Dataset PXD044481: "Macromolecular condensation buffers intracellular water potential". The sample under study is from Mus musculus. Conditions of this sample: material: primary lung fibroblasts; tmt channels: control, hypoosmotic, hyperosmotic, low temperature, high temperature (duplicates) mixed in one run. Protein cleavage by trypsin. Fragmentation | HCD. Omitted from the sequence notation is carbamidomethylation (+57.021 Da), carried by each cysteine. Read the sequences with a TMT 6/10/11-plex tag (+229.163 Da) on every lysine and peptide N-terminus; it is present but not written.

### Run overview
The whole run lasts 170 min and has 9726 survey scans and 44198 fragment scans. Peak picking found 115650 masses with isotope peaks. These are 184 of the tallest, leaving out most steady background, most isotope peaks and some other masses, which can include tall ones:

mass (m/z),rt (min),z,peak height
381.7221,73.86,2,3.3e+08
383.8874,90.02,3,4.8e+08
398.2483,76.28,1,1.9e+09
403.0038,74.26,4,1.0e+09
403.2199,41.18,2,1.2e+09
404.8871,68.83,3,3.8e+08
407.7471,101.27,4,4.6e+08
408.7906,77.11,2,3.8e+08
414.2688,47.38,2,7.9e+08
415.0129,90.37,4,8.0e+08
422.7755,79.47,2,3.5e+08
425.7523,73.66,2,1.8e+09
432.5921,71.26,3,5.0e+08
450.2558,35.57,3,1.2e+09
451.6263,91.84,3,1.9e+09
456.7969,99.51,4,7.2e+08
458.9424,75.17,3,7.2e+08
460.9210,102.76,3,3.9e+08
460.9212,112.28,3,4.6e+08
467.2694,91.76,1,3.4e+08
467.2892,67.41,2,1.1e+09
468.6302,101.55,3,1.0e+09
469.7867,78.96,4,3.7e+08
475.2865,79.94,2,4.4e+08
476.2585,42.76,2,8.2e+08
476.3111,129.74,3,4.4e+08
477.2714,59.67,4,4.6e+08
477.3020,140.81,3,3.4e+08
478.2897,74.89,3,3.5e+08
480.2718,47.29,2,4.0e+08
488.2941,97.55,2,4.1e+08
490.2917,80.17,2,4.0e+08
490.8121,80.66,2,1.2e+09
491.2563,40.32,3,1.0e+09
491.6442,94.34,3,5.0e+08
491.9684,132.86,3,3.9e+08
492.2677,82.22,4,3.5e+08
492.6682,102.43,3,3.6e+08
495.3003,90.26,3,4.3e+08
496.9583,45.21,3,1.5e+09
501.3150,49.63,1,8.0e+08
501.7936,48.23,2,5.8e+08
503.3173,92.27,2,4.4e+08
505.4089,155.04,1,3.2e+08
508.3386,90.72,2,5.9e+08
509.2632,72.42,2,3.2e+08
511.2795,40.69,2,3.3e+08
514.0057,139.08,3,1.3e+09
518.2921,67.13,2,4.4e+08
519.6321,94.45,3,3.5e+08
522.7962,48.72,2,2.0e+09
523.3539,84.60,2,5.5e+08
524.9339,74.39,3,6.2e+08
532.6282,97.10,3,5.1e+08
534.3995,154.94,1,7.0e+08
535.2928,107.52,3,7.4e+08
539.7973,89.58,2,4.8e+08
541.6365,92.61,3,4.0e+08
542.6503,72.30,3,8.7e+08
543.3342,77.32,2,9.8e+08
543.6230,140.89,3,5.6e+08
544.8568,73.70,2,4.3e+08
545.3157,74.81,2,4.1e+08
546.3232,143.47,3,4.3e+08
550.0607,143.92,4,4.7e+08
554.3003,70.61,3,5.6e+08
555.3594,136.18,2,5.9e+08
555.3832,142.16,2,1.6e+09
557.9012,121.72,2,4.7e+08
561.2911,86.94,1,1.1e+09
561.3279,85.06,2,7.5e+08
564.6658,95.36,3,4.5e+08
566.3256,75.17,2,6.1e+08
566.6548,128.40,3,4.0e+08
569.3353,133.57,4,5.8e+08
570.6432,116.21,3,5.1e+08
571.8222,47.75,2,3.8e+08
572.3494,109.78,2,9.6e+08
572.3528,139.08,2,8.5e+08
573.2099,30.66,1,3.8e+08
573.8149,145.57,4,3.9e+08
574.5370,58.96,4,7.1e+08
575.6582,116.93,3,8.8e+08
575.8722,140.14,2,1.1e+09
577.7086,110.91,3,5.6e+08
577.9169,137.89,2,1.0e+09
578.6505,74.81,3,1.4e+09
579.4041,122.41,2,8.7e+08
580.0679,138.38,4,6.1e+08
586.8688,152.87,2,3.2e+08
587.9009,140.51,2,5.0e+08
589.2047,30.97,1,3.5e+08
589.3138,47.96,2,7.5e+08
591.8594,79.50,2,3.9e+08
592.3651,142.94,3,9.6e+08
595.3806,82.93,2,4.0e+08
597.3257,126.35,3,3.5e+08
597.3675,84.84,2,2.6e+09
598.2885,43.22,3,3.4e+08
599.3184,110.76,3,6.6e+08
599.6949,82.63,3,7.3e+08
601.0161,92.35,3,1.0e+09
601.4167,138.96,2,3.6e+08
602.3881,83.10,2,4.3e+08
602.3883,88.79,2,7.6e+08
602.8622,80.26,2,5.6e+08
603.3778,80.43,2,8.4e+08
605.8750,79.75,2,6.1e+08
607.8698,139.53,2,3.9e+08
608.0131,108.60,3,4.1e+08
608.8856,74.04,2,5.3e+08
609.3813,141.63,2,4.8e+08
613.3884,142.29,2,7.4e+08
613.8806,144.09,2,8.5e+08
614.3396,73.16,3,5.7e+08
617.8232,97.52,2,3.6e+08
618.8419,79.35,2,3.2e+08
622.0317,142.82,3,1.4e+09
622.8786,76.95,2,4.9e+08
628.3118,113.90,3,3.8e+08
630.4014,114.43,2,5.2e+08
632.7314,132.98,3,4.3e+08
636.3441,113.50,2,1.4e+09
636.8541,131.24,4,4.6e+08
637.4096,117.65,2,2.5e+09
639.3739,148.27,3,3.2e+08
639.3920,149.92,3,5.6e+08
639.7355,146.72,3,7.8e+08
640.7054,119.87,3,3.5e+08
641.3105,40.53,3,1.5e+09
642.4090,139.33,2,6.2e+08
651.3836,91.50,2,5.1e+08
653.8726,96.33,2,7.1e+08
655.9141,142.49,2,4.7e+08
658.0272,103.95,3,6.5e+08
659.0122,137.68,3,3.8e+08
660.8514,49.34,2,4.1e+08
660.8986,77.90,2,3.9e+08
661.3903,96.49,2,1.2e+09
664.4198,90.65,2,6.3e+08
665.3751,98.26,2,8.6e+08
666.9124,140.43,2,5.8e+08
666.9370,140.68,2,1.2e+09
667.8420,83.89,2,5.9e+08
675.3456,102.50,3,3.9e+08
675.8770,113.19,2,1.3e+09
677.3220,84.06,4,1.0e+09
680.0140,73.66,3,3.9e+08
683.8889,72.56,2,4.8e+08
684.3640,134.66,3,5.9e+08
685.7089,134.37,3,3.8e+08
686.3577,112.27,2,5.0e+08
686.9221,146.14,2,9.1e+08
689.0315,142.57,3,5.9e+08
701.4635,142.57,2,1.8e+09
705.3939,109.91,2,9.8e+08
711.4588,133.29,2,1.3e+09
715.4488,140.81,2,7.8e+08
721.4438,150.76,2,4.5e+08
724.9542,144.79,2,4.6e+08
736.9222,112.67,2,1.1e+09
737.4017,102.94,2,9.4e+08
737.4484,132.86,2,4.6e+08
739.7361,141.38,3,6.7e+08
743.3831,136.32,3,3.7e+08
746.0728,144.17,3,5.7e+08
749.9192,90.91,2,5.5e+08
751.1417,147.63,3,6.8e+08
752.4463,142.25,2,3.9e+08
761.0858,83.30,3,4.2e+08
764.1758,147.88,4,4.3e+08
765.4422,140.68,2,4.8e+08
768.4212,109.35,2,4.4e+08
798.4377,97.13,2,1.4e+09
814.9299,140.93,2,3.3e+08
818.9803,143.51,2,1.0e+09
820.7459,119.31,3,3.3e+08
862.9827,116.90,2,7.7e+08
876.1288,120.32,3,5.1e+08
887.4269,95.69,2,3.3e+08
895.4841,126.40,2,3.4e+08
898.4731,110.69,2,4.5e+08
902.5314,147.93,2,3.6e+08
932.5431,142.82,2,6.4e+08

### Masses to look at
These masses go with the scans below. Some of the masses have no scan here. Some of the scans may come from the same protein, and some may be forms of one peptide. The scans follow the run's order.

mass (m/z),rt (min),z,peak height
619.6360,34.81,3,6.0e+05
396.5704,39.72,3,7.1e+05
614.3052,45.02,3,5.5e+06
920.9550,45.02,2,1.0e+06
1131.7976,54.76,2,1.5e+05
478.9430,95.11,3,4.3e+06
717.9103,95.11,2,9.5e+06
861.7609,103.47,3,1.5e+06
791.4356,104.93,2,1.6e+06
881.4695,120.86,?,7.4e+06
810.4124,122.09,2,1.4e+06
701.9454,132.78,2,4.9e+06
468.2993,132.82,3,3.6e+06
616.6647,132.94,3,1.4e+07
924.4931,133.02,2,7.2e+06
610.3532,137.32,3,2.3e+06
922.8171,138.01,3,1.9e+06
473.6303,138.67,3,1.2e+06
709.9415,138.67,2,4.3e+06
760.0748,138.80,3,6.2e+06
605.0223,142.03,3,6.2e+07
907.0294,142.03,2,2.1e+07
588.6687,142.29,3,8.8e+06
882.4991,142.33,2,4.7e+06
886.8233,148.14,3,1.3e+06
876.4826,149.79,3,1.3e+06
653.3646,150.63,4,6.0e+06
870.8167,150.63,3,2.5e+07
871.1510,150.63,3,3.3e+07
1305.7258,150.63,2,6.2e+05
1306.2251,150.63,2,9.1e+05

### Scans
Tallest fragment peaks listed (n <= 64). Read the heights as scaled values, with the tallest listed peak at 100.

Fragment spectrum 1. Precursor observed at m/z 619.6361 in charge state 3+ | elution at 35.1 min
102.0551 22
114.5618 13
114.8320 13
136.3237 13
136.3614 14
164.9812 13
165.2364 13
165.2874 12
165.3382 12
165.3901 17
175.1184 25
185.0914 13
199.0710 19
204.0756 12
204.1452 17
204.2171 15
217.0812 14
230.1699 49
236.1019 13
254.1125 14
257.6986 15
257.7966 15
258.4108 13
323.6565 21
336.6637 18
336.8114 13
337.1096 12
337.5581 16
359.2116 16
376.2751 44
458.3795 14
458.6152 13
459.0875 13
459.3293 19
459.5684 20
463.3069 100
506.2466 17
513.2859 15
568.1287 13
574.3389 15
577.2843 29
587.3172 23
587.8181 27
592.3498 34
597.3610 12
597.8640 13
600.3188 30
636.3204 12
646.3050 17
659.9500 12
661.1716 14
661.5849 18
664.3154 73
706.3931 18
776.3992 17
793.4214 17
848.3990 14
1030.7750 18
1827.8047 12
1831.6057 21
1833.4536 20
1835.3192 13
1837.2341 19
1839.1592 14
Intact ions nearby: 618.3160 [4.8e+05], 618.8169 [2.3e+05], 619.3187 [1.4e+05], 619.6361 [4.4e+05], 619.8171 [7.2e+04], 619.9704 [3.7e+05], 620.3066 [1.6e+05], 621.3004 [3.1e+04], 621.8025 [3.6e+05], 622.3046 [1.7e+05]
Interpretation: EM[Oxidation]ASPSSESNESK (secure)
Protein: SEC23-interacting protein (Sec23ip, Q6NZC7)
Interpreted peaks:
102.0551,Imm-E
230.1699,cleaved tag
359.2116,b1
376.2751,y1
463.3069,y2
506.2466,b2
513.2859,b3-CH4SO
574.3389,y3-H2O
577.2843,b3
592.3498,y3
600.3188,b4-CH4SO
636.3204,a4
646.3050,b4-H2O
664.3154,b4
706.3931,y4
776.3992,y5-NH3
793.4214,y5
848.3990,b6

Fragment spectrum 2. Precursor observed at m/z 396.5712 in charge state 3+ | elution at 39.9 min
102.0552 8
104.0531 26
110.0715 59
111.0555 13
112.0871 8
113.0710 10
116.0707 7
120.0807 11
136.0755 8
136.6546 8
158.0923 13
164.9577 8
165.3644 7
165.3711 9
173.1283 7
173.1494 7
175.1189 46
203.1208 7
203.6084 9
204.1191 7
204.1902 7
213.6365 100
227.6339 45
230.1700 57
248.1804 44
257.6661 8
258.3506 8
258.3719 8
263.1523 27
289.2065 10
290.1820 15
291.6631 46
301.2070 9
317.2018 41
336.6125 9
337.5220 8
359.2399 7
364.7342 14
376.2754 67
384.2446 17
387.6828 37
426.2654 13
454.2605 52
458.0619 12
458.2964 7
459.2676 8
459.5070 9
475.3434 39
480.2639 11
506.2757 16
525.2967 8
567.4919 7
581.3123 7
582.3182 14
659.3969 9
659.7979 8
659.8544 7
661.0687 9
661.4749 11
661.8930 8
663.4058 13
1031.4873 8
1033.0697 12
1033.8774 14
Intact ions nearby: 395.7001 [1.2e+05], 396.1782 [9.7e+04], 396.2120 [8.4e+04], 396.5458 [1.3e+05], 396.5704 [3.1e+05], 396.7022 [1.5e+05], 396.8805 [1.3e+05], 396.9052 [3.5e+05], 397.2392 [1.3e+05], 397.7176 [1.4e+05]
Interpretation: SHAGMVK (secure)
Protein: Golgi-resident adenosine 3',5'-bisphosphate 3'-phosphatase (Bpnt2, Q80V26)
Interpreted peaks:
104.0531,Imm-M
110.0715,Imm-H
227.6339,b2^2
230.1700,cleaved tag
263.1523,b3^2
289.2065,a1
291.6631,b4^2
317.2018,b1
376.2754,y1
426.2654,a2
454.2605,b2
475.3434,y2
525.2967,b3
582.3182,b4
663.4058,y4

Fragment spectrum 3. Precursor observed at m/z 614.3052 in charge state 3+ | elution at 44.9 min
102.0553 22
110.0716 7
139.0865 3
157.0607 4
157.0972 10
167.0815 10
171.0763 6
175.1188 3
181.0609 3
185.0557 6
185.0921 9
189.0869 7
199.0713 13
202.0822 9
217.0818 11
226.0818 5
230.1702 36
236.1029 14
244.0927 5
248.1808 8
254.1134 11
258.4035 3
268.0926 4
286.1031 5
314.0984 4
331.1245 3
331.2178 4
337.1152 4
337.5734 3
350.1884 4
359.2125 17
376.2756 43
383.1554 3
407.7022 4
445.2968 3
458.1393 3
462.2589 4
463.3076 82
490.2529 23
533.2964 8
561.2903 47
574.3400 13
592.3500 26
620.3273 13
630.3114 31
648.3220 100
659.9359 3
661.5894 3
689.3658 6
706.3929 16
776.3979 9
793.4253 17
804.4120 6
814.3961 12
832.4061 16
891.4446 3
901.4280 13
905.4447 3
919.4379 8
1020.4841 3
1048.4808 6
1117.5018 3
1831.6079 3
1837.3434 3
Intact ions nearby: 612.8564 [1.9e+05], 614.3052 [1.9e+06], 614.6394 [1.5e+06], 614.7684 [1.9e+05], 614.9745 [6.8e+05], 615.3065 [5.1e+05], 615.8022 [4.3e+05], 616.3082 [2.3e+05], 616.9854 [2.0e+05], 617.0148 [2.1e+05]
Against scan 1, this peptide measures about 15.99 Da lighter. Shared peaks include scan 1's b1, y1, y2, y3, y4 and y5. Shifted by that mass: scan 1's b2 to 490.2529, b3 to 561.2903, b4 to 648.3220, b6 to 832.4061.
Interpretation: EMASPSSESNESK (secure)
Protein: SEC23-interacting protein (Sec23ip, Q6NZC7)
Interpreted peaks:
102.0553,Imm-E
157.0972,internal-SP-CO
167.0815,internal-SP-H2O
185.0921,internal-SP
189.0869,internal-SE-CO
199.0713,internal-SE-H2O
202.0822,internal-SN
217.0818,internal-SE
226.0818,internal-NE-H2O
230.1702,cleaved tag
244.0927,internal-NE
331.1245,internal-ESN
331.2178,a1
359.2125,b1
376.2756,y1
445.2968,y2-H2O
462.2589,a2
463.3076,y2
490.2529,b2
533.2964,a3
561.2903,b3
574.3400,y3-H2O
592.3500,y3
620.3273,a4
630.3114,b4-H2O
648.3220,b4
689.3658,y4-NH3
706.3929,y4
776.3979,y5-NH3
793.4253,y5
804.4120,a6
814.3961,b6-H2O
832.4061,b6
891.4446,a7
901.4280,b7-H2O
905.4447,y6-NH3
919.4379,b7
1020.4841,a8
1048.4808,b8
1117.5018,b9-H2O

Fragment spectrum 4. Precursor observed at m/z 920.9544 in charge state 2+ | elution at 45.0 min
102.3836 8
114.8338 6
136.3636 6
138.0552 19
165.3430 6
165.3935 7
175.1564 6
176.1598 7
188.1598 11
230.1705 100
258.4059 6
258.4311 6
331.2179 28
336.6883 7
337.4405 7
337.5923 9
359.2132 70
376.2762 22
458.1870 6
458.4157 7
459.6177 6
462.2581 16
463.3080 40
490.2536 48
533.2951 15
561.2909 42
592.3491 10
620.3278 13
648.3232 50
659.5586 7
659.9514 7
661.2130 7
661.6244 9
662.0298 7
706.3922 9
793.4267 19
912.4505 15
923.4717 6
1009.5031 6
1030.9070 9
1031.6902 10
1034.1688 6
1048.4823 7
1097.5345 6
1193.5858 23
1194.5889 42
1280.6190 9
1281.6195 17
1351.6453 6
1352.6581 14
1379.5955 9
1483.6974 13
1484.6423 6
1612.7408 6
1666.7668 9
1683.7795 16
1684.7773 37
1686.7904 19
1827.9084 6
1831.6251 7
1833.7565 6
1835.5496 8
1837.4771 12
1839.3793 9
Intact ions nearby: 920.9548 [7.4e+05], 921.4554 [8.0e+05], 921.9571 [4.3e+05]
Same neutral mass as scan 3, in a different charge state and at about the same time. Shared peaks include scan 3's b3, b4, b8, y1, y2, y3, y4 and y5.
Interpretation: EMASPSSESNESK (secure)
Protein: SEC23-interacting protein (Sec23ip, Q6NZC7)
Interpreted peaks:
230.1705,cleaved tag
331.2179,a1
359.2132,b1
376.2762,y1
462.2581,a2
463.3080,y2
490.2536,b2
533.2951,a3
561.2909,b3
592.3491,y3
620.3278,a4
648.3232,b4
706.3922,y4
793.4267,y5
1009.5031,y7
1048.4823,b8
1193.5858,y9
1280.6190,y10
1351.6453,y11

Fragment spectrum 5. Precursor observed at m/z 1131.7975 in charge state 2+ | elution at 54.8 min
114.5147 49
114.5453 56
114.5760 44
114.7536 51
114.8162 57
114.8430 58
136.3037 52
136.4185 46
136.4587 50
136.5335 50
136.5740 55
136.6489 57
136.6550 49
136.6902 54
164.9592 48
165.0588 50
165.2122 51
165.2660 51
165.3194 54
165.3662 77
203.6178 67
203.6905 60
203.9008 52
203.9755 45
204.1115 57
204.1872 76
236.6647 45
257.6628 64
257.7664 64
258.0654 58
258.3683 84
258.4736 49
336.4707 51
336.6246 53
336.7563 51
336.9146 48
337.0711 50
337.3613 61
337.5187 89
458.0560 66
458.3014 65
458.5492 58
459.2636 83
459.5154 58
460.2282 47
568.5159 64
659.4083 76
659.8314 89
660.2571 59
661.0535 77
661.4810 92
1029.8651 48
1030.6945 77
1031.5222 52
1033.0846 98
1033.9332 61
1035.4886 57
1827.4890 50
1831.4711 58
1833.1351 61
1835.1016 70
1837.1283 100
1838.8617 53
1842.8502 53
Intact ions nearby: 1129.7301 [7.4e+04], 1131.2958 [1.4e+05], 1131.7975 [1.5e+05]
Interpretation: no reliable match

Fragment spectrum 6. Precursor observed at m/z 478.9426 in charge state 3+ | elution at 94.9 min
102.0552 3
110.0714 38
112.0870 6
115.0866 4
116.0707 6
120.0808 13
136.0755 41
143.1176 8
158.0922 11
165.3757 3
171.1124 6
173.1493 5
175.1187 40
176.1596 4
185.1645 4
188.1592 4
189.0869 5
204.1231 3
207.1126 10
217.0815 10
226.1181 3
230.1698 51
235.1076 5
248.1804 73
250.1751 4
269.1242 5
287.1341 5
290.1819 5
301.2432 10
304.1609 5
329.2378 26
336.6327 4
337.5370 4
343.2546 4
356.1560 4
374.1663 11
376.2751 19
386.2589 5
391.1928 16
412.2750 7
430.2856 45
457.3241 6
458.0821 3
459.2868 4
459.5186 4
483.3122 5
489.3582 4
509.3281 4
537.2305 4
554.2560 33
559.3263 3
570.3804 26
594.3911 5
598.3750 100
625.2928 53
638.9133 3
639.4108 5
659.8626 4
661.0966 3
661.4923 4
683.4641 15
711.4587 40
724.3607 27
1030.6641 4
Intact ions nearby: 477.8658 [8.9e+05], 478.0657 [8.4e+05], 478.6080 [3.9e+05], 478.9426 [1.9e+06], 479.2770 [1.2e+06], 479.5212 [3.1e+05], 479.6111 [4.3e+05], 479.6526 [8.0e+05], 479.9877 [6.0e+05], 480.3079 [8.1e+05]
Interpretation: VTPAIVAYSER (secure)
Protein: Heat shock 70 kDa protein 14 (Hspa14, Q99M31)
Interpreted peaks:
102.0552,Imm-E
112.0870,Imm-R-NH3
136.0755,Imm-Y
143.1176,internal-VA-CO
158.0922,y1-NH3
171.1124,internal-VA
175.1187,y1
189.0869,internal-SE-CO
207.1126,internal-AY-CO
217.0815,internal-SE
230.1698,cleaved tag
235.1076,internal-AY
287.1341,y2-NH3
301.2432,a1
304.1609,y2
329.2378,b1
374.1663,y3-NH3
391.1928,y3
412.2750,b2-H2O
430.2856,b2
509.3281,b3-H2O
537.2305,y4-NH3
554.2560,y4
570.3804,a4
598.3750,b4
625.2928,y5
683.4641,a5
711.4587,b5
724.3607,y6

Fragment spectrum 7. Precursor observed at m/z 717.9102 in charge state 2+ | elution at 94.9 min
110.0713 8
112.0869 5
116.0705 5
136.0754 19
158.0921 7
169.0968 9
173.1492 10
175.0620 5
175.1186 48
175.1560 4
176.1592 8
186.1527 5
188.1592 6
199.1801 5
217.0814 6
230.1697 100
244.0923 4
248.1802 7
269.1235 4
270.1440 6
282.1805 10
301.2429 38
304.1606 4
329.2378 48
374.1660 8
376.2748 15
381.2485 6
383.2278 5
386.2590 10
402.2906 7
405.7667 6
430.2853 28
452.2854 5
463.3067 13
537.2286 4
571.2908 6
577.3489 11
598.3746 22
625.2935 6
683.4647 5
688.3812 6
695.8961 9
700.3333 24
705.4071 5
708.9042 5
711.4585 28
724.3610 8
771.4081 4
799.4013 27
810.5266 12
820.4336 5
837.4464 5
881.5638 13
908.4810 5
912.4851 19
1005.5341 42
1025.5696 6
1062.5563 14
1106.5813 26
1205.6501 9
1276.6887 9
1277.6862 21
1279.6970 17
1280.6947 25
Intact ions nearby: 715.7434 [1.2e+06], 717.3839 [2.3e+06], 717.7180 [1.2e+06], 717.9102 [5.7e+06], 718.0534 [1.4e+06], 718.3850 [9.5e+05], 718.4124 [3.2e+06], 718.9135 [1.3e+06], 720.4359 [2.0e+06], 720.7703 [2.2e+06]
Same neutral mass as scan 6, in a different charge state and at about the same time. The peaks in common include that scan's b1, b2, b4, b5, y1, y2, y5 and y6.
Interpretation: VTPAIVAYSER (secure)
Protein: Heat shock 70 kDa protein 14 (Hspa14, Q99M31)
Interpreted peaks:
112.0869,Imm-R-NH3
136.0754,Imm-Y
158.0921,y1-NH3
169.0968,internal-PA
175.1186,y1
217.0814,internal-SE
230.1697,cleaved tag
270.1440,internal-TPA
282.1805,internal-PAI
301.2429,a1
304.1606,y2
329.2378,b1
374.1660,y3-NH3
381.2485,internal-PAIV
383.2278,internal-TPAI
402.2906,a2
430.2853,b2
452.2854,internal-PAIVA
537.2286,y4-NH3
598.3746,b4
625.2935,y5
683.4647,a5
708.9042,parent-H2O^2
711.4585,b5
724.3610,y6
810.5266,b6
837.4464,y7
881.5638,b7
908.4810,y8
1005.5341,y9
1106.5813,y10

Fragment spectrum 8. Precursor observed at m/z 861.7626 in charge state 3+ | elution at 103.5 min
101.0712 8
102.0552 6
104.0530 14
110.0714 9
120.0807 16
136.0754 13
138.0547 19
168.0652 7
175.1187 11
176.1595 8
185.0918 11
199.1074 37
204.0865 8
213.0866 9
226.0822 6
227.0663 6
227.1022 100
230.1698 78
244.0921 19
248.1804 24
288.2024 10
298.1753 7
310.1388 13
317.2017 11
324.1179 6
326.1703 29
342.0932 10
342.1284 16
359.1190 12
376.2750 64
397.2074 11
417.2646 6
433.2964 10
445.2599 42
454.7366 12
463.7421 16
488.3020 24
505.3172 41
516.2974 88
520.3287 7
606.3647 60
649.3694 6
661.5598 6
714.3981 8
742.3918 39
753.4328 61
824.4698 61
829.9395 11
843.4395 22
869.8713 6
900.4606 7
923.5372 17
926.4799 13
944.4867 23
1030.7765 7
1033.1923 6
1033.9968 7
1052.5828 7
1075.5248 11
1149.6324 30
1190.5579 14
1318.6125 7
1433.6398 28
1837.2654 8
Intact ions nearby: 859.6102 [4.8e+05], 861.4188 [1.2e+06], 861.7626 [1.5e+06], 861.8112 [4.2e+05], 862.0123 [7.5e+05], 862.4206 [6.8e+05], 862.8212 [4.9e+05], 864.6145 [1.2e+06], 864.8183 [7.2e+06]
Interpretation: SQAPETTMDQDPEVAFTEK with an M+1 precursor (secure)
Protein: RRP12-like protein (Rrp12, Q6P5B0)
Interpreted peaks:
101.0712,Imm-Q
102.0552,Imm-E
104.0530,Imm-M
120.0807,Imm-F
185.0918,internal-DP-CO
199.1074,internal-PE-CO
213.0866,internal-DP
227.1022,internal-PE
230.1698,cleaved tag
244.0921,internal-DQ
317.2017,b1
324.1179,internal-DPE-H2O
326.1703,internal-PEV
342.1284,internal-DPE
359.1190,internal-DQD
376.2750,y1
397.2074,internal-PEVA
417.2646,a2
445.2599,b2
488.3020,a3
505.3172,y2
516.2974,b3
606.3647,y3
714.3981,a5
742.3918,b5
753.4328,y4
824.4698,y5
843.4395,b6
923.5372,y6
926.4799,b7-H2O
944.4867,b7
1033.9968,y16^2
1052.5828,y7
1075.5248,b8
1149.6324,y8
1190.5579,b9
1318.6125,b10
1433.6398,b11

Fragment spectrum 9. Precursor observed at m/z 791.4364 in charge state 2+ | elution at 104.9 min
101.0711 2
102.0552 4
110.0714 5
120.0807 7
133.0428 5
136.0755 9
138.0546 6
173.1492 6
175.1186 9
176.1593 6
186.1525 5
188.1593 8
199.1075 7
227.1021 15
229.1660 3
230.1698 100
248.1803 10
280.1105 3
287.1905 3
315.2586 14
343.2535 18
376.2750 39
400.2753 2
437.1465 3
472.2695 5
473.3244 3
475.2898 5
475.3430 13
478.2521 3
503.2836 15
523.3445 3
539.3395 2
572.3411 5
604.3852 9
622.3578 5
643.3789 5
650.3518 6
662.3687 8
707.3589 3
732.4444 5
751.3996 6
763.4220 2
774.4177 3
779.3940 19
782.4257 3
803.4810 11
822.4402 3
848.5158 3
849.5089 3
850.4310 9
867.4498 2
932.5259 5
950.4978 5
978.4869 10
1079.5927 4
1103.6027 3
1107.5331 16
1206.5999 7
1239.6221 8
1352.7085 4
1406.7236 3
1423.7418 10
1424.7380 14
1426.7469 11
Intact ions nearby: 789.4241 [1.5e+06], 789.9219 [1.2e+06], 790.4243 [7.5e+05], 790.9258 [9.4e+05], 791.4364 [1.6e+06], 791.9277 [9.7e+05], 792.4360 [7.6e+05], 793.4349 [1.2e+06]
Interpretation: LCFEAQEVK (secure)
Protein: Histone-lysine N-methyltransferase NSD2 (Nsd2, Q8BVE8)
Interpreted peaks:
101.0711,Imm-Q
102.0552,Imm-E
120.0807,Imm-F
133.0428,Imm-C(cam)
230.1698,cleaved tag
315.2586,a1
343.2535,b1
376.2750,y1
437.1465,internal-CFE
475.2898,a2
475.3430,y2
503.2836,b2
604.3852,y3
622.3578,a3
650.3518,b3
732.4444,y4
751.3996,a4
779.3940,b4
782.4257,parent-H2O^2
803.4810,y5
822.4402,a5
850.4310,b5
932.5259,y6
950.4978,a6
978.4869,b6
1079.5927,y7
1107.5331,b7
1206.5999,b8
1239.6221,y8

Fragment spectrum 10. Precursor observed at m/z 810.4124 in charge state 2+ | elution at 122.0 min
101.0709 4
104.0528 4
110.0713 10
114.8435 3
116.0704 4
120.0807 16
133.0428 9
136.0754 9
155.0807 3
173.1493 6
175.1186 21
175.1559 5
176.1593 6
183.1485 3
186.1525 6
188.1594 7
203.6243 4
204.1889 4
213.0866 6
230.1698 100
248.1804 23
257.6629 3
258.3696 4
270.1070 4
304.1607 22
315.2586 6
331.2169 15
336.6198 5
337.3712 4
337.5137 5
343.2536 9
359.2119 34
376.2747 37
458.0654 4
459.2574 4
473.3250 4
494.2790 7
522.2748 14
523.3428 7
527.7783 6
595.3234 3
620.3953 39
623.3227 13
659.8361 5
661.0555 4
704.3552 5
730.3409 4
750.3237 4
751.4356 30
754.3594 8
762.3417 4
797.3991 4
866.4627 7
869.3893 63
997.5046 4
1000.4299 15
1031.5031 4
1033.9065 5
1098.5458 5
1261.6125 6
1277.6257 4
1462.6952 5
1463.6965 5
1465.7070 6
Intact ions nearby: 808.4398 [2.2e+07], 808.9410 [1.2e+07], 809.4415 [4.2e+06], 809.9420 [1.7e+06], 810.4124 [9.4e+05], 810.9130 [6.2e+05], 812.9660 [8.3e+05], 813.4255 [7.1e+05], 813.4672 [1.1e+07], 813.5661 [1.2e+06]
Interpretation: EYTMDMPFK (secure)
Protein: Leukocyte elastase inhibitor (Serpinb9, O08797)
Interpreted peaks:
104.0528,Imm-M
120.0807,Imm-F
136.0754,Imm-Y
230.1698,cleaved tag
331.2169,a1
359.2119,b1
376.2747,y1
494.2790,a2
522.2748,b2
523.3428,y2
595.3234,a3
620.3953,y3
623.3227,b3
751.4356,y4
754.3594,b4
866.4627,y5
869.3893,b5
997.5046,y6
1000.4299,b6
1098.5458,y7
1261.6125,y8

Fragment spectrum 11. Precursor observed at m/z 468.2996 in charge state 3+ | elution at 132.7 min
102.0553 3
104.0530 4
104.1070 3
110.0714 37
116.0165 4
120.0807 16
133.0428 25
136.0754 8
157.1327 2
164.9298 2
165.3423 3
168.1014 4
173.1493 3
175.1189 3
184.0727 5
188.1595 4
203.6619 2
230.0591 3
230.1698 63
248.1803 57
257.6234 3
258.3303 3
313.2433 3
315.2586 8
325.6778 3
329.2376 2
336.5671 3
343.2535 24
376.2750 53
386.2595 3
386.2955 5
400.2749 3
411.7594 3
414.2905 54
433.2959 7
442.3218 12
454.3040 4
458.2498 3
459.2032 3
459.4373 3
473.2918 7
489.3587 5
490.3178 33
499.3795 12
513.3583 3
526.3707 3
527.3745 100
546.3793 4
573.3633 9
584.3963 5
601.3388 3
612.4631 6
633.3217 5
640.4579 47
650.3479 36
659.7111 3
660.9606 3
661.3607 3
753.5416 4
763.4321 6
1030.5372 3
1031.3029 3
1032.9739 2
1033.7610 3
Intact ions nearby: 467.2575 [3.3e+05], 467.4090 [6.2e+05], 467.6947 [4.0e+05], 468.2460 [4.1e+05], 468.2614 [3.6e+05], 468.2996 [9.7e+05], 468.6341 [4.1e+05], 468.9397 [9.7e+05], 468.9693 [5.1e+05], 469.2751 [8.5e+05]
Interpretation: LALIICNK (secure)
Protein: Caspase-12 (Casp12, O08736)
Interpreted peaks:
133.0428,Imm-C(cam)
230.1698,cleaved tag
315.2586,a1
325.6778,y3^2
343.2535,b1
376.2750,y1
386.2955,a2
414.2905,b2
473.2918,y2-NH3
490.3178,y2
499.3795,a3
527.3745,b3
612.4631,a4
633.3217,y3-NH3
640.4579,b4
650.3479,y3
753.5416,b5
763.4321,y4

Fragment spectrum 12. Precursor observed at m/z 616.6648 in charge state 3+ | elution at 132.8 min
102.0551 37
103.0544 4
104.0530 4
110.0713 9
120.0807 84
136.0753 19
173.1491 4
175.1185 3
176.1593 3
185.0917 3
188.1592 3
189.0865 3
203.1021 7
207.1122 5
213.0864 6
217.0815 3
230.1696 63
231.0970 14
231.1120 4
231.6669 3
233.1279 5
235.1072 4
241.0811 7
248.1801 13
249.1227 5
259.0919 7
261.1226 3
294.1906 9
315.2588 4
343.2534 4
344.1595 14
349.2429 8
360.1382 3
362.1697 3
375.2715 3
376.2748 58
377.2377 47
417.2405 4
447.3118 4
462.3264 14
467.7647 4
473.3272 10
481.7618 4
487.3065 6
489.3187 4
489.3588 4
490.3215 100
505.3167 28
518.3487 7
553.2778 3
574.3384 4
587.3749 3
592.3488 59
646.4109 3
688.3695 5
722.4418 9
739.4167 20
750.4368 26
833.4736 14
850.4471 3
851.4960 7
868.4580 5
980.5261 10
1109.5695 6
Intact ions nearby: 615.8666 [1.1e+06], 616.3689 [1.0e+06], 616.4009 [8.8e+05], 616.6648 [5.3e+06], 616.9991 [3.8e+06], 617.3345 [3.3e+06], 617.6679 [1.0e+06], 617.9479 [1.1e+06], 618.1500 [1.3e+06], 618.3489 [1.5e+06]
Interpretation: FIPYTEEFSEK (secure)
Protein: SEC23-interacting protein (Sec23ip, Q6NZC7)
Interpreted peaks:
102.0551,Imm-E
120.0807,Imm-F
136.0753,Imm-Y
189.0865,internal-SE-CO
203.1021,internal-TE-CO
207.1122,internal-FS-CO
213.0864,internal-TE-H2O
217.0815,internal-SE
230.1696,cleaved tag
231.0970,internal-TE
233.1279,internal-PY-CO
235.1072,internal-FS
241.0811,internal-EE-H2O
259.0919,internal-EE
261.1226,internal-PY
344.1595,internal-PYT-H2O
349.2429,a1
360.1382,internal-TEE
362.1697,internal-PYT
376.2748,y1
377.2377,b1
462.3264,a2
487.3065,y2-H2O
490.3215,b2
505.3167,y2
574.3384,y3-H2O
587.3749,b3
592.3488,y3
722.4418,a4
739.4167,y4
750.4368,b4
833.4736,b5-H2O
850.4471,y5-H2O
868.4580,y5
980.5261,b6
1109.5695,b7

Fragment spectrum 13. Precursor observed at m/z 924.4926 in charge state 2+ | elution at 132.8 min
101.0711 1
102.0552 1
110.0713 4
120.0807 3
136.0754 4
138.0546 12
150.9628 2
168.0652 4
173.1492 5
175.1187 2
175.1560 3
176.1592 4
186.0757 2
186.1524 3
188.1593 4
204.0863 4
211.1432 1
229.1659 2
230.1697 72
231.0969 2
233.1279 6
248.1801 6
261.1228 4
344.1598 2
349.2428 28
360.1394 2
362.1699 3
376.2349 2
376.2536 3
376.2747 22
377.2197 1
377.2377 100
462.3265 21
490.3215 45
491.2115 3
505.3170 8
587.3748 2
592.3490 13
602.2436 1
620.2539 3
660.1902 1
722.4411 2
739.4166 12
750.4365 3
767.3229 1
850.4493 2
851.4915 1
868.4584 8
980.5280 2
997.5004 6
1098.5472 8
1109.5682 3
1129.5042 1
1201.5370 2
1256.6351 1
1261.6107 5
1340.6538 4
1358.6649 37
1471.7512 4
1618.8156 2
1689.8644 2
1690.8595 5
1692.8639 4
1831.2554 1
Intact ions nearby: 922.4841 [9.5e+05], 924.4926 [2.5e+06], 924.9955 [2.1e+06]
Same neutral mass as scan 12, in a different charge state and at about the same time. Shared peaks include that scan's b4, b6, b7, y1, y2, y3, y4 and y5.
Interpretation: FIPYTEEFSEK (secure)
Protein: SEC23-interacting protein (Sec23ip, Q6NZC7)
Interpreted peaks:
102.0552,Imm-E
120.0807,Imm-F
136.0754,Imm-Y
211.1432,internal-IP
230.1697,cleaved tag
231.0969,internal-TE
233.1279,internal-PY-CO
261.1228,internal-PY
344.1598,internal-PYT-H2O
349.2428,a1
360.1394,internal-TEE
362.1699,internal-PYT
376.2747,y1
377.2377,b1
462.3265,a2
490.3215,b2
491.2115,internal-PYTE
505.3170,y2
587.3748,b3
592.3490,y3
620.2539,internal-PYTEE
722.4411,a4
739.4166,y4
750.4365,b4
767.3229,internal-PYTEEF
850.4493,y5-H2O
851.4915,b5
868.4584,y5
980.5280,b6
997.5004,y6
1098.5472,y7
1109.5682,b7
1256.6351,b8
1261.6107,y8
1340.6538,y9-H2O
1358.6649,y9
1471.7512,y10

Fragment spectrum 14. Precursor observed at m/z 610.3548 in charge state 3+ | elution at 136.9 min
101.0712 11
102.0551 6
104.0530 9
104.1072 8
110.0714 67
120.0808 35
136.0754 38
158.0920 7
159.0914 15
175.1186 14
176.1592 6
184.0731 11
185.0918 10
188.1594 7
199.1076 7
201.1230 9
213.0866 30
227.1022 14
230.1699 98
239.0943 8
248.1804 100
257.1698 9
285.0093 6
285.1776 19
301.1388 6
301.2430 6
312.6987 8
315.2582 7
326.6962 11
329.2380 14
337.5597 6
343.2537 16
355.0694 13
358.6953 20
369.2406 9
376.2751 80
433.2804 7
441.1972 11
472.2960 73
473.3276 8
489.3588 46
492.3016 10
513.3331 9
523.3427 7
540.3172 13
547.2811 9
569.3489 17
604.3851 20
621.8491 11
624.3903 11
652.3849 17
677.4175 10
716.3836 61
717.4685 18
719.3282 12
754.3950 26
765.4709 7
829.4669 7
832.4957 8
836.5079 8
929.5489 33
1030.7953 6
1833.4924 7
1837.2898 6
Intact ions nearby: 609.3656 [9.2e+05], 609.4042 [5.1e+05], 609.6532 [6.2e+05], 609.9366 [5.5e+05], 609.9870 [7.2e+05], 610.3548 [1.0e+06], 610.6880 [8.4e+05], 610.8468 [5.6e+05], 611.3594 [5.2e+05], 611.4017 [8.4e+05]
Interpretation: LEPM[Oxidation]IAPDLDLK (secure)
Protein: SEC23-interacting protein (Sec23ip, Q6NZC7)
Interpreted peaks:
102.0551,Imm-E
104.0530,Imm-M
230.1699,cleaved tag
315.2582,a1
343.2537,b1
376.2751,y1
441.1972,internal-PDLD
472.2960,b2
489.3588,y2
569.3489,b3
604.3851,y3
621.8491,y9-H2O^2
652.3849,b4-CH4SO
716.3836,b4
717.4685,y4
765.4709,b5-CH4SO
829.4669,b5
832.4957,y5
836.5079,b6-CH4SO
929.5489,y6

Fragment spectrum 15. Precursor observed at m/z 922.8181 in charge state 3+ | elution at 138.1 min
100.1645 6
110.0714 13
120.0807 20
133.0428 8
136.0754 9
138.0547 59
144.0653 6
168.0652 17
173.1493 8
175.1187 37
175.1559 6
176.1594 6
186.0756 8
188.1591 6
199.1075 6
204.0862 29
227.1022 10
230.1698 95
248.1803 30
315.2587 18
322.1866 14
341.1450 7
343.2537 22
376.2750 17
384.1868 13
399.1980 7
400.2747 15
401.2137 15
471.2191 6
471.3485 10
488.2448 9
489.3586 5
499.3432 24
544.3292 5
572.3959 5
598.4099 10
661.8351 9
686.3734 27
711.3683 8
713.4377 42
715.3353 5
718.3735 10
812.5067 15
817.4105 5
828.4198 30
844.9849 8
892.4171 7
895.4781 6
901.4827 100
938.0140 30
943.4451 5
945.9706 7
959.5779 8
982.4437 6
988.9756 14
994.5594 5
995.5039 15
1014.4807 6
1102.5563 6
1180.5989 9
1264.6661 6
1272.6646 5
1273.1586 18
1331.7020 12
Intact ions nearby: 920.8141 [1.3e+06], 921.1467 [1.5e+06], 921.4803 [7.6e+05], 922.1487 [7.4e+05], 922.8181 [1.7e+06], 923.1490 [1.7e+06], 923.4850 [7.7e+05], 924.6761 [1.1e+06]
Interpretation: LGVVDVFQEDKADLSGM[Oxidation]SPER (secure)
Protein: Leukocyte elastase inhibitor (Serpinb9, O08797)
Interpreted peaks:
120.0807,Imm-F
175.1187,y1
230.1698,cleaved tag
315.2587,a1
343.2537,b1
384.1868,y3-NH3
400.2747,b2
401.2137,y3
471.2191,y4-NH3
471.3485,a3
488.2448,y4
499.3432,b3
544.3292,internal-DKA
598.4099,b4
686.3734,y11-CH4SO^2
713.4377,b5
715.3353,y7-CH4SO
718.3735,y11^2
812.5067,b6
828.4198,y8-CH4SO
844.9849,b11^2
892.4171,y8
901.4827,parent-CH4SO^3
938.0140,b13^2
943.4451,y9-CH4SO
959.5779,b7
994.5594,b14^2
1014.4807,y10-CH4SO
1331.7020,b10

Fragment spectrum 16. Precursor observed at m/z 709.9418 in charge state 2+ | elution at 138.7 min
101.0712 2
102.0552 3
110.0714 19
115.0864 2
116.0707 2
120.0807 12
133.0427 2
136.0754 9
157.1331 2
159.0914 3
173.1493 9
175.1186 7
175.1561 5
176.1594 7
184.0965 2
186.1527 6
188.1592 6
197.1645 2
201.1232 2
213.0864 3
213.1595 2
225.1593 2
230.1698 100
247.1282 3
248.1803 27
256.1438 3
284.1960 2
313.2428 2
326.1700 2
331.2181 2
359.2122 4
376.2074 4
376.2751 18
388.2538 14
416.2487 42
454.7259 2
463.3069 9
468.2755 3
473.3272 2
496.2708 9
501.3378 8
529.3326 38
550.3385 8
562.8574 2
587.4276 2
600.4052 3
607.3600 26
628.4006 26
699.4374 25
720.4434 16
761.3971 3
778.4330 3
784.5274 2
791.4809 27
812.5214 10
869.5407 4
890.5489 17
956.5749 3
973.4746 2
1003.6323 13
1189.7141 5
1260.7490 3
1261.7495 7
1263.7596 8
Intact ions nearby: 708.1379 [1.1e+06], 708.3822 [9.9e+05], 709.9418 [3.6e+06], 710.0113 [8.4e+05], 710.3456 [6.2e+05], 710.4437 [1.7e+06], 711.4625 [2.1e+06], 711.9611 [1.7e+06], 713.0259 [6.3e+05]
Interpretation: WLVALGSSK (secure)
Protein: Pleckstrin homology domain-containing family A member 3 (Plekha3, Q9ERS4)
Interpreted peaks:
159.0914,Imm-W
213.1595,internal-LV
230.1698,cleaved tag
284.1960,internal-LVA
376.2751,y1
388.2538,a1
416.2487,b1
463.3069,y2
501.3378,a2
529.3326,b2
550.3385,y3
600.4052,a3
607.3600,y4
628.4006,b3
699.4374,b4
720.4434,y5
784.5274,a5
791.4809,y6
812.5214,b5
869.5407,b6
890.5489,y7
956.5749,b7
1003.6323,y8

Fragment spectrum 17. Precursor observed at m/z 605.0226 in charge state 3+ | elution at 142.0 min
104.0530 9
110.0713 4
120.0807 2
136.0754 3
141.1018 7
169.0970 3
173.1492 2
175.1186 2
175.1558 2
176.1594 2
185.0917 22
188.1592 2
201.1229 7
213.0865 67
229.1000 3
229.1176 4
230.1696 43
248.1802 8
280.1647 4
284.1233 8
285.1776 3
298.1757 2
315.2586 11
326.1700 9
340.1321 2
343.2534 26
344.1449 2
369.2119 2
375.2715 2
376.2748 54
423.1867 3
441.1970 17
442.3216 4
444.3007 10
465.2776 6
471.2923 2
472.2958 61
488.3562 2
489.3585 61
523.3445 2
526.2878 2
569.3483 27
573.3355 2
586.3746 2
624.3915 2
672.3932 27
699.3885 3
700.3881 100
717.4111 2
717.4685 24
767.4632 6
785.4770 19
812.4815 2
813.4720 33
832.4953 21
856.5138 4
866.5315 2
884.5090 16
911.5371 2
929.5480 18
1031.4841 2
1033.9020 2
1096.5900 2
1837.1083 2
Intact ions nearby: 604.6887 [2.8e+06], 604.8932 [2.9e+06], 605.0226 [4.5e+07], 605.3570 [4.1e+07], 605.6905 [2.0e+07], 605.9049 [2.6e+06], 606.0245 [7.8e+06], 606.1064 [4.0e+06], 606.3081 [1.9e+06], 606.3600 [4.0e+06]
Compared with scan 14, the neutral mass is about 16.00 Da lighter. Recurring here: that scan's b1, b2, b3, y1, y2, y4, y5 and y6. Shifted by that mass: that scan's b4 to 700.3881, b5 to 813.4720.
Interpretation: LEPMIAPDLDLK (secure)
Protein: SEC23-interacting protein (Sec23ip, Q6NZC7)
Interpreted peaks:
104.0530,Imm-M
141.1018,internal-AP-CO
169.0970,internal-AP
185.0917,internal-PD-CO
201.1229,internal-DL-CO
213.0865,internal-PD
229.1000,internal-PM
229.1176,internal-DL
230.1696,cleaved tag
284.1233,internal-APD
315.2586,a1
326.1700,internal-PDL
343.2534,b1
344.1449,internal-DLD
376.2748,y1
441.1970,internal-PDLD
444.3007,a2
465.2776,y6^2
472.2958,b2
489.3585,y2
569.3483,b3
586.3746,y3-H2O
672.3932,a4
700.3881,b4
717.4685,y4
785.4770,a5
813.4720,b5
832.4953,y5
856.5138,a6
884.5090,b6
911.5371,y6-H2O
929.5480,y6
1096.5900,b8

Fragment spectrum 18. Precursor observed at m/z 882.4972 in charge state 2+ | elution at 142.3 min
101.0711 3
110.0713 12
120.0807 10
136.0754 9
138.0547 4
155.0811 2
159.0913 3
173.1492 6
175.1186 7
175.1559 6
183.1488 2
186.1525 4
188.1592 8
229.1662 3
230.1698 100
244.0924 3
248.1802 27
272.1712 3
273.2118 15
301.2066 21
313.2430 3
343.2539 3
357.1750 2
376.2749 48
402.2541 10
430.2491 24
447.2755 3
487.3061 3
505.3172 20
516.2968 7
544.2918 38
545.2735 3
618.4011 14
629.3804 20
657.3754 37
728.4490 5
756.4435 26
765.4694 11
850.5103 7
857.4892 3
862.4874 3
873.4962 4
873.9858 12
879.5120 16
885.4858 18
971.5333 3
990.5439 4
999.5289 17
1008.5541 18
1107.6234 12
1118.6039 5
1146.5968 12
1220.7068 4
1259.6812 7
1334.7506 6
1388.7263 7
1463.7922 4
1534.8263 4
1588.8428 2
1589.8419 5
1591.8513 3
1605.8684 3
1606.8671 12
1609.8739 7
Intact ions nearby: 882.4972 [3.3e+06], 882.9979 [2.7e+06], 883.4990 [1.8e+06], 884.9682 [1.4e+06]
Interpretation: AENLVENFLEK (secure)
Protein: Caspase-12 (Casp12, O08736)
Interpreted peaks:
120.0807,Imm-F
230.1698,cleaved tag
244.0924,internal-EN
273.2118,a1
301.2066,b1
357.1750,internal-ENL
376.2749,y1
402.2541,a2
430.2491,b2
487.3061,y2-H2O
505.3172,y2
516.2968,a3
544.2918,b3
618.4011,y3
629.3804,a4
657.3754,b4
728.4490,a5
756.4435,b5
765.4694,y4
857.4892,a6
862.4874,y5-NH3
873.4962,parent-H2O^2
873.9858,parent-NH3^2
879.5120,y5
885.4858,b6
971.5333,a7
990.5439,y6-H2O
999.5289,b7
1008.5541,y6
1107.6234,y7
1118.6039,a8
1146.5968,b8
1220.7068,y8
1259.6812,b9
1334.7506,y9
1388.7263,b10
1463.7922,y10

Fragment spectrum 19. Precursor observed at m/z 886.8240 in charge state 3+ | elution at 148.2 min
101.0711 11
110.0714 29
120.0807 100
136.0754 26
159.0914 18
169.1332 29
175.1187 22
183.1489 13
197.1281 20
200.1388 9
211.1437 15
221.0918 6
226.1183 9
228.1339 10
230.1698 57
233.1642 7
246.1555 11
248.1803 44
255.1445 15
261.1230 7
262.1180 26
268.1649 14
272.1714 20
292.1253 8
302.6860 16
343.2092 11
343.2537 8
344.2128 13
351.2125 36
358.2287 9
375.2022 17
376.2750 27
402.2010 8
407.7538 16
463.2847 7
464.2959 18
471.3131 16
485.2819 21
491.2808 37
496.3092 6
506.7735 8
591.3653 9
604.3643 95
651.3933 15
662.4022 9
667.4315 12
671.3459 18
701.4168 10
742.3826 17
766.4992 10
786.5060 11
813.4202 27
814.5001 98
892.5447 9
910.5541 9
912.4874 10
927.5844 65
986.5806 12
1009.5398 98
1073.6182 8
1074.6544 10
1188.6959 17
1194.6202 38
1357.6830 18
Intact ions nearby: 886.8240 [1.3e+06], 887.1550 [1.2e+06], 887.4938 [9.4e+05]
Interpretation: NFLPILFNLYGQPVAAGEAAAPR (secure)
Protein: RRP12-like protein (Rrp12, Q6P5B0)
Interpreted peaks:
101.0711,Imm-Q
120.0807,Imm-F
136.0754,Imm-Y
169.1332,internal-PV-CO
175.1187,y1
183.1489,internal-LP-CO
197.1281,internal-PV
200.1388,internal-NL-CO
211.1437,internal-LP
221.0918,internal-YG
226.1183,internal-QP
228.1339,internal-NL
230.1698,cleaved tag
255.1445,y2-NH3
262.1180,internal-FN
268.1649,internal-PVA
272.1714,y2
343.2092,y3
344.2128,b1
375.2022,internal-LFN
463.2847,a2
485.2819,y5
491.2808,b2
604.3643,b3
671.3459,y7
701.4168,b4
742.3826,y8
786.5060,a5
813.4202,y9
814.5001,b5
910.5541,b6-NH3
912.4874,y10
927.5844,b6
1009.5398,y11
1074.6544,b7
1188.6959,b8
1194.6202,y13
1357.6830,y14

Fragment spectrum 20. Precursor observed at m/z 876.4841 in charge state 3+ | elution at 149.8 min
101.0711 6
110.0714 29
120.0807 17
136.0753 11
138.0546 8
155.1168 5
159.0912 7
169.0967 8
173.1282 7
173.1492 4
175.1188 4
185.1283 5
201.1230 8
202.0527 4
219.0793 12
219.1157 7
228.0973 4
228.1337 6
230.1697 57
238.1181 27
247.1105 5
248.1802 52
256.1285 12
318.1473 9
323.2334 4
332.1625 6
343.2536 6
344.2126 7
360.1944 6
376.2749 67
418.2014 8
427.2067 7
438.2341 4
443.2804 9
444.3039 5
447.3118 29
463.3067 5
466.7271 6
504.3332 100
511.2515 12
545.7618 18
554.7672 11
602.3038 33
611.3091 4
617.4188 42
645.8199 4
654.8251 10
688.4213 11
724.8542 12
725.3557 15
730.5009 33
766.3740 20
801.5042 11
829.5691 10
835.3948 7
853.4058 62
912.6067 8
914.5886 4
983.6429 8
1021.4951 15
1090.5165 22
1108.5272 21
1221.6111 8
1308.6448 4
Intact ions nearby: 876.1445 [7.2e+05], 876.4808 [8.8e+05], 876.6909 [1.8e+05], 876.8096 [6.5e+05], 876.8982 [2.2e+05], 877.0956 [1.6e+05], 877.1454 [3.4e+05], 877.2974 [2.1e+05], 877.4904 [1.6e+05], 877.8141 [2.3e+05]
Interpretation: NVCYSPASISSALAM[Oxidation]VLLGAK with an M+1 precursor (secure)
Protein: Leukocyte elastase inhibitor (Serpinb9, O08797)
Interpreted peaks:
136.0753,Imm-Y
169.0967,internal-PA
173.1282,internal-SI-CO
185.1283,internal-AL
201.1230,internal-SI
219.0793,internal-AM[Oxidation]
219.1157,internal-M[Oxidation]V-CO
230.1697,cleaved tag
238.1181,internal-SPA-H2O
247.1105,internal-M[Oxidation]V
256.1285,internal-SPA
318.1473,internal-AM[Oxidation]V
332.1625,internal-LAM[Oxidation]
344.2126,b1
360.1944,internal-M[Oxidation]VL
376.2749,y1
443.2804,b2
447.3118,y2
504.3332,y3
617.4188,y4
730.5009,y5
766.3740,b4
829.5691,y6
835.3948,b5-H2O
853.4058,b5
912.6067,y7-CH4SO
983.6429,y8-CH4SO
1021.4951,b7
1090.5165,b8-H2O
1108.5272,b8
1221.6111,b9
1308.6448,b10

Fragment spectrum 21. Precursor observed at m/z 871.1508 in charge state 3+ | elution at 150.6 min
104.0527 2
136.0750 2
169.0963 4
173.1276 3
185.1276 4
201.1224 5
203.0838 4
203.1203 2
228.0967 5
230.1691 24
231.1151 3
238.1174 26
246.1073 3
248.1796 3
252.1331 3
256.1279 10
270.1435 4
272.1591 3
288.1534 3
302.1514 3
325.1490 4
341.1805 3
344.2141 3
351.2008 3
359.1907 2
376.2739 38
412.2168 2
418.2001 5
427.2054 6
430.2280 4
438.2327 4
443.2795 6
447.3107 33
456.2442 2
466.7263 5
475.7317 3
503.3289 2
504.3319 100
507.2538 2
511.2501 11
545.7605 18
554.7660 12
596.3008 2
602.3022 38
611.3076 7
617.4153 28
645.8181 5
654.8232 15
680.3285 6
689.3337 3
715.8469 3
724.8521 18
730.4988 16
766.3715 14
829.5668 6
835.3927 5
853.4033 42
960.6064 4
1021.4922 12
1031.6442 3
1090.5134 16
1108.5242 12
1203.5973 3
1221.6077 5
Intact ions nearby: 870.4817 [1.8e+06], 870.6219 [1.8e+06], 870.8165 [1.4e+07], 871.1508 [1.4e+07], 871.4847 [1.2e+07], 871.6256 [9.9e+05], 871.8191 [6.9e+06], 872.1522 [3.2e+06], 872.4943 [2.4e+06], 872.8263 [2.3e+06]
Interpretation: NVCYSPASISSALAMVLLGAK with an M+1 precursor (secure)
Protein: Leukocyte elastase inhibitor (Serpinb9, O08797)
Interpreted peaks:
104.0527,Imm-M
136.0750,Imm-Y
169.0963,internal-PA
173.1276,internal-SI-CO
185.1276,internal-AL
201.1224,internal-SI
203.0838,internal-AM
203.1203,internal-MV-CO
228.0967,internal-SSA-H2O
230.1691,cleaved tag
231.1151,internal-MV
238.1174,internal-SPA-H2O
246.1073,internal-SSA
256.1279,internal-SPA
270.1435,internal-SIS-H2O
272.1591,internal-ASI
288.1534,internal-SIS
302.1514,internal-AMV
344.2141,b1
359.1907,internal-ASIS
376.2739,y1
443.2795,b2
447.3107,y2
456.2442,internal-PASIS
504.3319,y3
617.4153,y4
730.4988,y5
766.3715,b4
829.5668,y6
835.3927,b5-H2O
853.4033,b5
960.6064,y7
1021.4922,b7
1031.6442,y8
1090.5134,b8-H2O
1108.5242,b8
1203.5973,b9-H2O
1221.6077,b9

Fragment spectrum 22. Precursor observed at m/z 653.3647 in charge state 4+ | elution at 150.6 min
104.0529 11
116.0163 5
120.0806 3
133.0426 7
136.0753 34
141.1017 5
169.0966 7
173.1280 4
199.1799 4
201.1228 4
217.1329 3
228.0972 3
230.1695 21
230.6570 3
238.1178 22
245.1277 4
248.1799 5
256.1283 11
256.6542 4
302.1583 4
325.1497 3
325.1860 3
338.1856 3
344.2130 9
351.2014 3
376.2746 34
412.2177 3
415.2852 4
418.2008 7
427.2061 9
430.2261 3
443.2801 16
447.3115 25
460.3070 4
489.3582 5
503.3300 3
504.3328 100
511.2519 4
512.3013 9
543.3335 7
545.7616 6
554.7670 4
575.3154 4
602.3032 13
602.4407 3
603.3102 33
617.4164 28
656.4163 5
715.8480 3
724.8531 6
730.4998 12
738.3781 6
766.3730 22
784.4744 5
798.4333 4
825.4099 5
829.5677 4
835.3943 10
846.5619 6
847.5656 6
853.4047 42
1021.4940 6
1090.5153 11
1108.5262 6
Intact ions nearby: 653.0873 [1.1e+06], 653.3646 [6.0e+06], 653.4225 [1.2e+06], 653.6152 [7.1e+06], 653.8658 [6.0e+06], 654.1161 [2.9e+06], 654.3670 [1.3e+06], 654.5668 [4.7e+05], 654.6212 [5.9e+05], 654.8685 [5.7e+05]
Interpretation: NVCYSPASISSALAMVLLGAK (secure)
Protein: Leukocyte elastase inhibitor (Serpinb9, O08797)
Interpreted peaks:
104.0529,Imm-M
133.0426,Imm-C(cam)
136.0753,Imm-Y
141.1017,internal-PA-CO
169.0966,internal-PA
173.1280,internal-SI-CO
201.1228,internal-SI
230.1695,cleaved tag
238.1178,internal-SPA-H2O
256.1283,internal-SPA
344.2130,b1
376.2746,y1
415.2852,y6^2
443.2801,b2
447.3115,y2
504.3328,y3
575.3154,a3
603.3102,b3
617.4164,y4
730.4998,y5
738.3781,a4
766.3730,b4
825.4099,a5
829.5677,y6
835.3943,b5-H2O
853.4047,b5
1021.4940,b7
1090.5153,b8-H2O
1108.5262,b8

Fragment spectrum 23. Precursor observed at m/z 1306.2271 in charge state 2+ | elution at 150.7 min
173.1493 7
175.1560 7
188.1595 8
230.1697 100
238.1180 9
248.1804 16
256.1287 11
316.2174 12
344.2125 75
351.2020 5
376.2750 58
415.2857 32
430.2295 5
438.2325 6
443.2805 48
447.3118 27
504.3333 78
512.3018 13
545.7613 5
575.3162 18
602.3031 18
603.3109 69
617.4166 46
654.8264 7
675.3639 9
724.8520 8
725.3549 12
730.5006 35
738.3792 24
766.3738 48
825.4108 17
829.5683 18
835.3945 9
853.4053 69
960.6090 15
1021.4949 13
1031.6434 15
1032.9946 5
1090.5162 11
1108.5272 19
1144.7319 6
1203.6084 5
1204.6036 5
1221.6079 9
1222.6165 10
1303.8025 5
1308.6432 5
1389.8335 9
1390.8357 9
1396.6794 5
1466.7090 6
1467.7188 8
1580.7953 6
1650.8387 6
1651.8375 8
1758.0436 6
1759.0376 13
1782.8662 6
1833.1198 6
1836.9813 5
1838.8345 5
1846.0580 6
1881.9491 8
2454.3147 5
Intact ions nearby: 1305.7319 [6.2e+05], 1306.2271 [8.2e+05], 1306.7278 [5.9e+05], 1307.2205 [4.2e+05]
Interpretation: NVCYSPASISSALAMVLLGAK with an M+1 precursor (secure)
Protein: Leukocyte elastase inhibitor (Serpinb9, O08797)
Interpreted peaks:
230.1697,cleaved tag
238.1180,internal-SPA-H2O
256.1287,internal-SPA
316.2174,a1
344.2125,b1
376.2750,y1
415.2857,a2
443.2805,b2
447.3118,y2
504.3333,y3
575.3162,a3
603.3109,b3
617.4166,y4
730.5006,y5
738.3792,a4
766.3738,b4
825.4108,a5
829.5683,y6
835.3945,b5-H2O
853.4053,b5
960.6090,y7
1021.4949,b7
1031.6434,y8
1090.5162,b8-H2O
1108.5272,b8
1144.7319,y9
1203.6084,b9-H2O
1204.6036,b9-H2O 13C
1221.6079,b9
1222.6165,b9 13C
1308.6432,b10
1389.8335,y12
1390.8357,y12 13C
1466.7090,b12
1467.7188,b12 13C
1650.8387,b14
1651.8375,b14 13C
1758.0436,y16
1759.0376,y16 13C

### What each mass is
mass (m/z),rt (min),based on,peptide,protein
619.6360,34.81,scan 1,EM[Oxidation]ASPSSESNESK,Sec23ip
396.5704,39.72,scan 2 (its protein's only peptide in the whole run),SHAGMVK,Bpnt2 (rests on one peptide)
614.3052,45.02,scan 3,EMASPSSESNESK,Sec23ip
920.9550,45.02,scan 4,EMASPSSESNESK,Sec23ip
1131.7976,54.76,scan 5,not assigned,-
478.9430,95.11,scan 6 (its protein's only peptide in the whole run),VTPAIVAYSER,Hspa14 (rests on one peptide)
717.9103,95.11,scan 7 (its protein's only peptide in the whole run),VTPAIVAYSER,Hspa14 (rests on one peptide)
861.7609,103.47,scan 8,SQAPETTMDQDPEVAFTEK with an M+1 precursor,Rrp12
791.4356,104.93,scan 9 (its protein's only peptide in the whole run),LCFEAQEVK,Nsd2 (rests on one peptide)
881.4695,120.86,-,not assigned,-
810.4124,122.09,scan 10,EYTMDMPFK,Serpinb9
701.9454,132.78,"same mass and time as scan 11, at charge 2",LALIICNK,Casp12
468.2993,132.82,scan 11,LALIICNK,Casp12
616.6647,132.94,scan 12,FIPYTEEFSEK,Sec23ip
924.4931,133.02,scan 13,FIPYTEEFSEK,Sec23ip
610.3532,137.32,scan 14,LEPM[Oxidation]IAPDLDLK,Sec23ip
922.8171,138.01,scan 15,LGVVDVFQEDKADLSGM[Oxidation]SPER,Serpinb9
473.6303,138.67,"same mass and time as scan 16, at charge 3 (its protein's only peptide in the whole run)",WLVALGSSK,Plekha3 (rests on one peptide)
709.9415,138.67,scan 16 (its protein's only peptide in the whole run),WLVALGSSK,Plekha3 (rests on one peptide)
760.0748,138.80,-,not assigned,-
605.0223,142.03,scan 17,LEPMIAPDLDLK,Sec23ip
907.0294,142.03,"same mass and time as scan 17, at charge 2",LEPMIAPDLDLK,Sec23ip
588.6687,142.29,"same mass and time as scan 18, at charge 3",AENLVENFLEK,Casp12
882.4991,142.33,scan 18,AENLVENFLEK,Casp12
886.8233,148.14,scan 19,NFLPILFNLYGQPVAAGEAAAPR,Rrp12
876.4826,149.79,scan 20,NVCYSPASISSALAM[Oxidation]VLLGAK with an M+1 precursor,Serpinb9
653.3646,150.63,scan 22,NVCYSPASISSALAMVLLGAK,Serpinb9
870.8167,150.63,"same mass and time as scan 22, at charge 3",NVCYSPASISSALAMVLLGAK,Serpinb9
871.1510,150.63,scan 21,NVCYSPASISSALAMVLLGAK with an M+1 precursor,Serpinb9
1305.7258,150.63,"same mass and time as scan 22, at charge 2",NVCYSPASISSALAMVLLGAK,Serpinb9
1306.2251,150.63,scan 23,NVCYSPASISSALAMVLLGAK with an M+1 precursor,Serpinb9

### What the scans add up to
- Scans 1, 3, 4, 12, 13, 14 and 17: 3 peptides of SEC23-interacting protein (Sec23ip, Q6NZC7). These scans cover residues 351-361, 732-744 and 829-840 of its 998 residues.
- Scans 8 and 19: 2 peptides of RRP12-like protein (Rrp12, Q6P5B0). These scans cover residues 72-90 and 689-711 of its 1295 residues.
- Scans 10, 15, 20, 21, 22 and 23: 3 peptides of Leukocyte elastase inhibitor (Serpinb9, O08797). These scans cover residues 27-47, 178-186 and 287-307 of its 374 residues.
- Scans 11 and 18: 2 peptides of Caspase-12 (Casp12, O08736). These scans cover residues 55-65 and 177-184 of its 419 residues.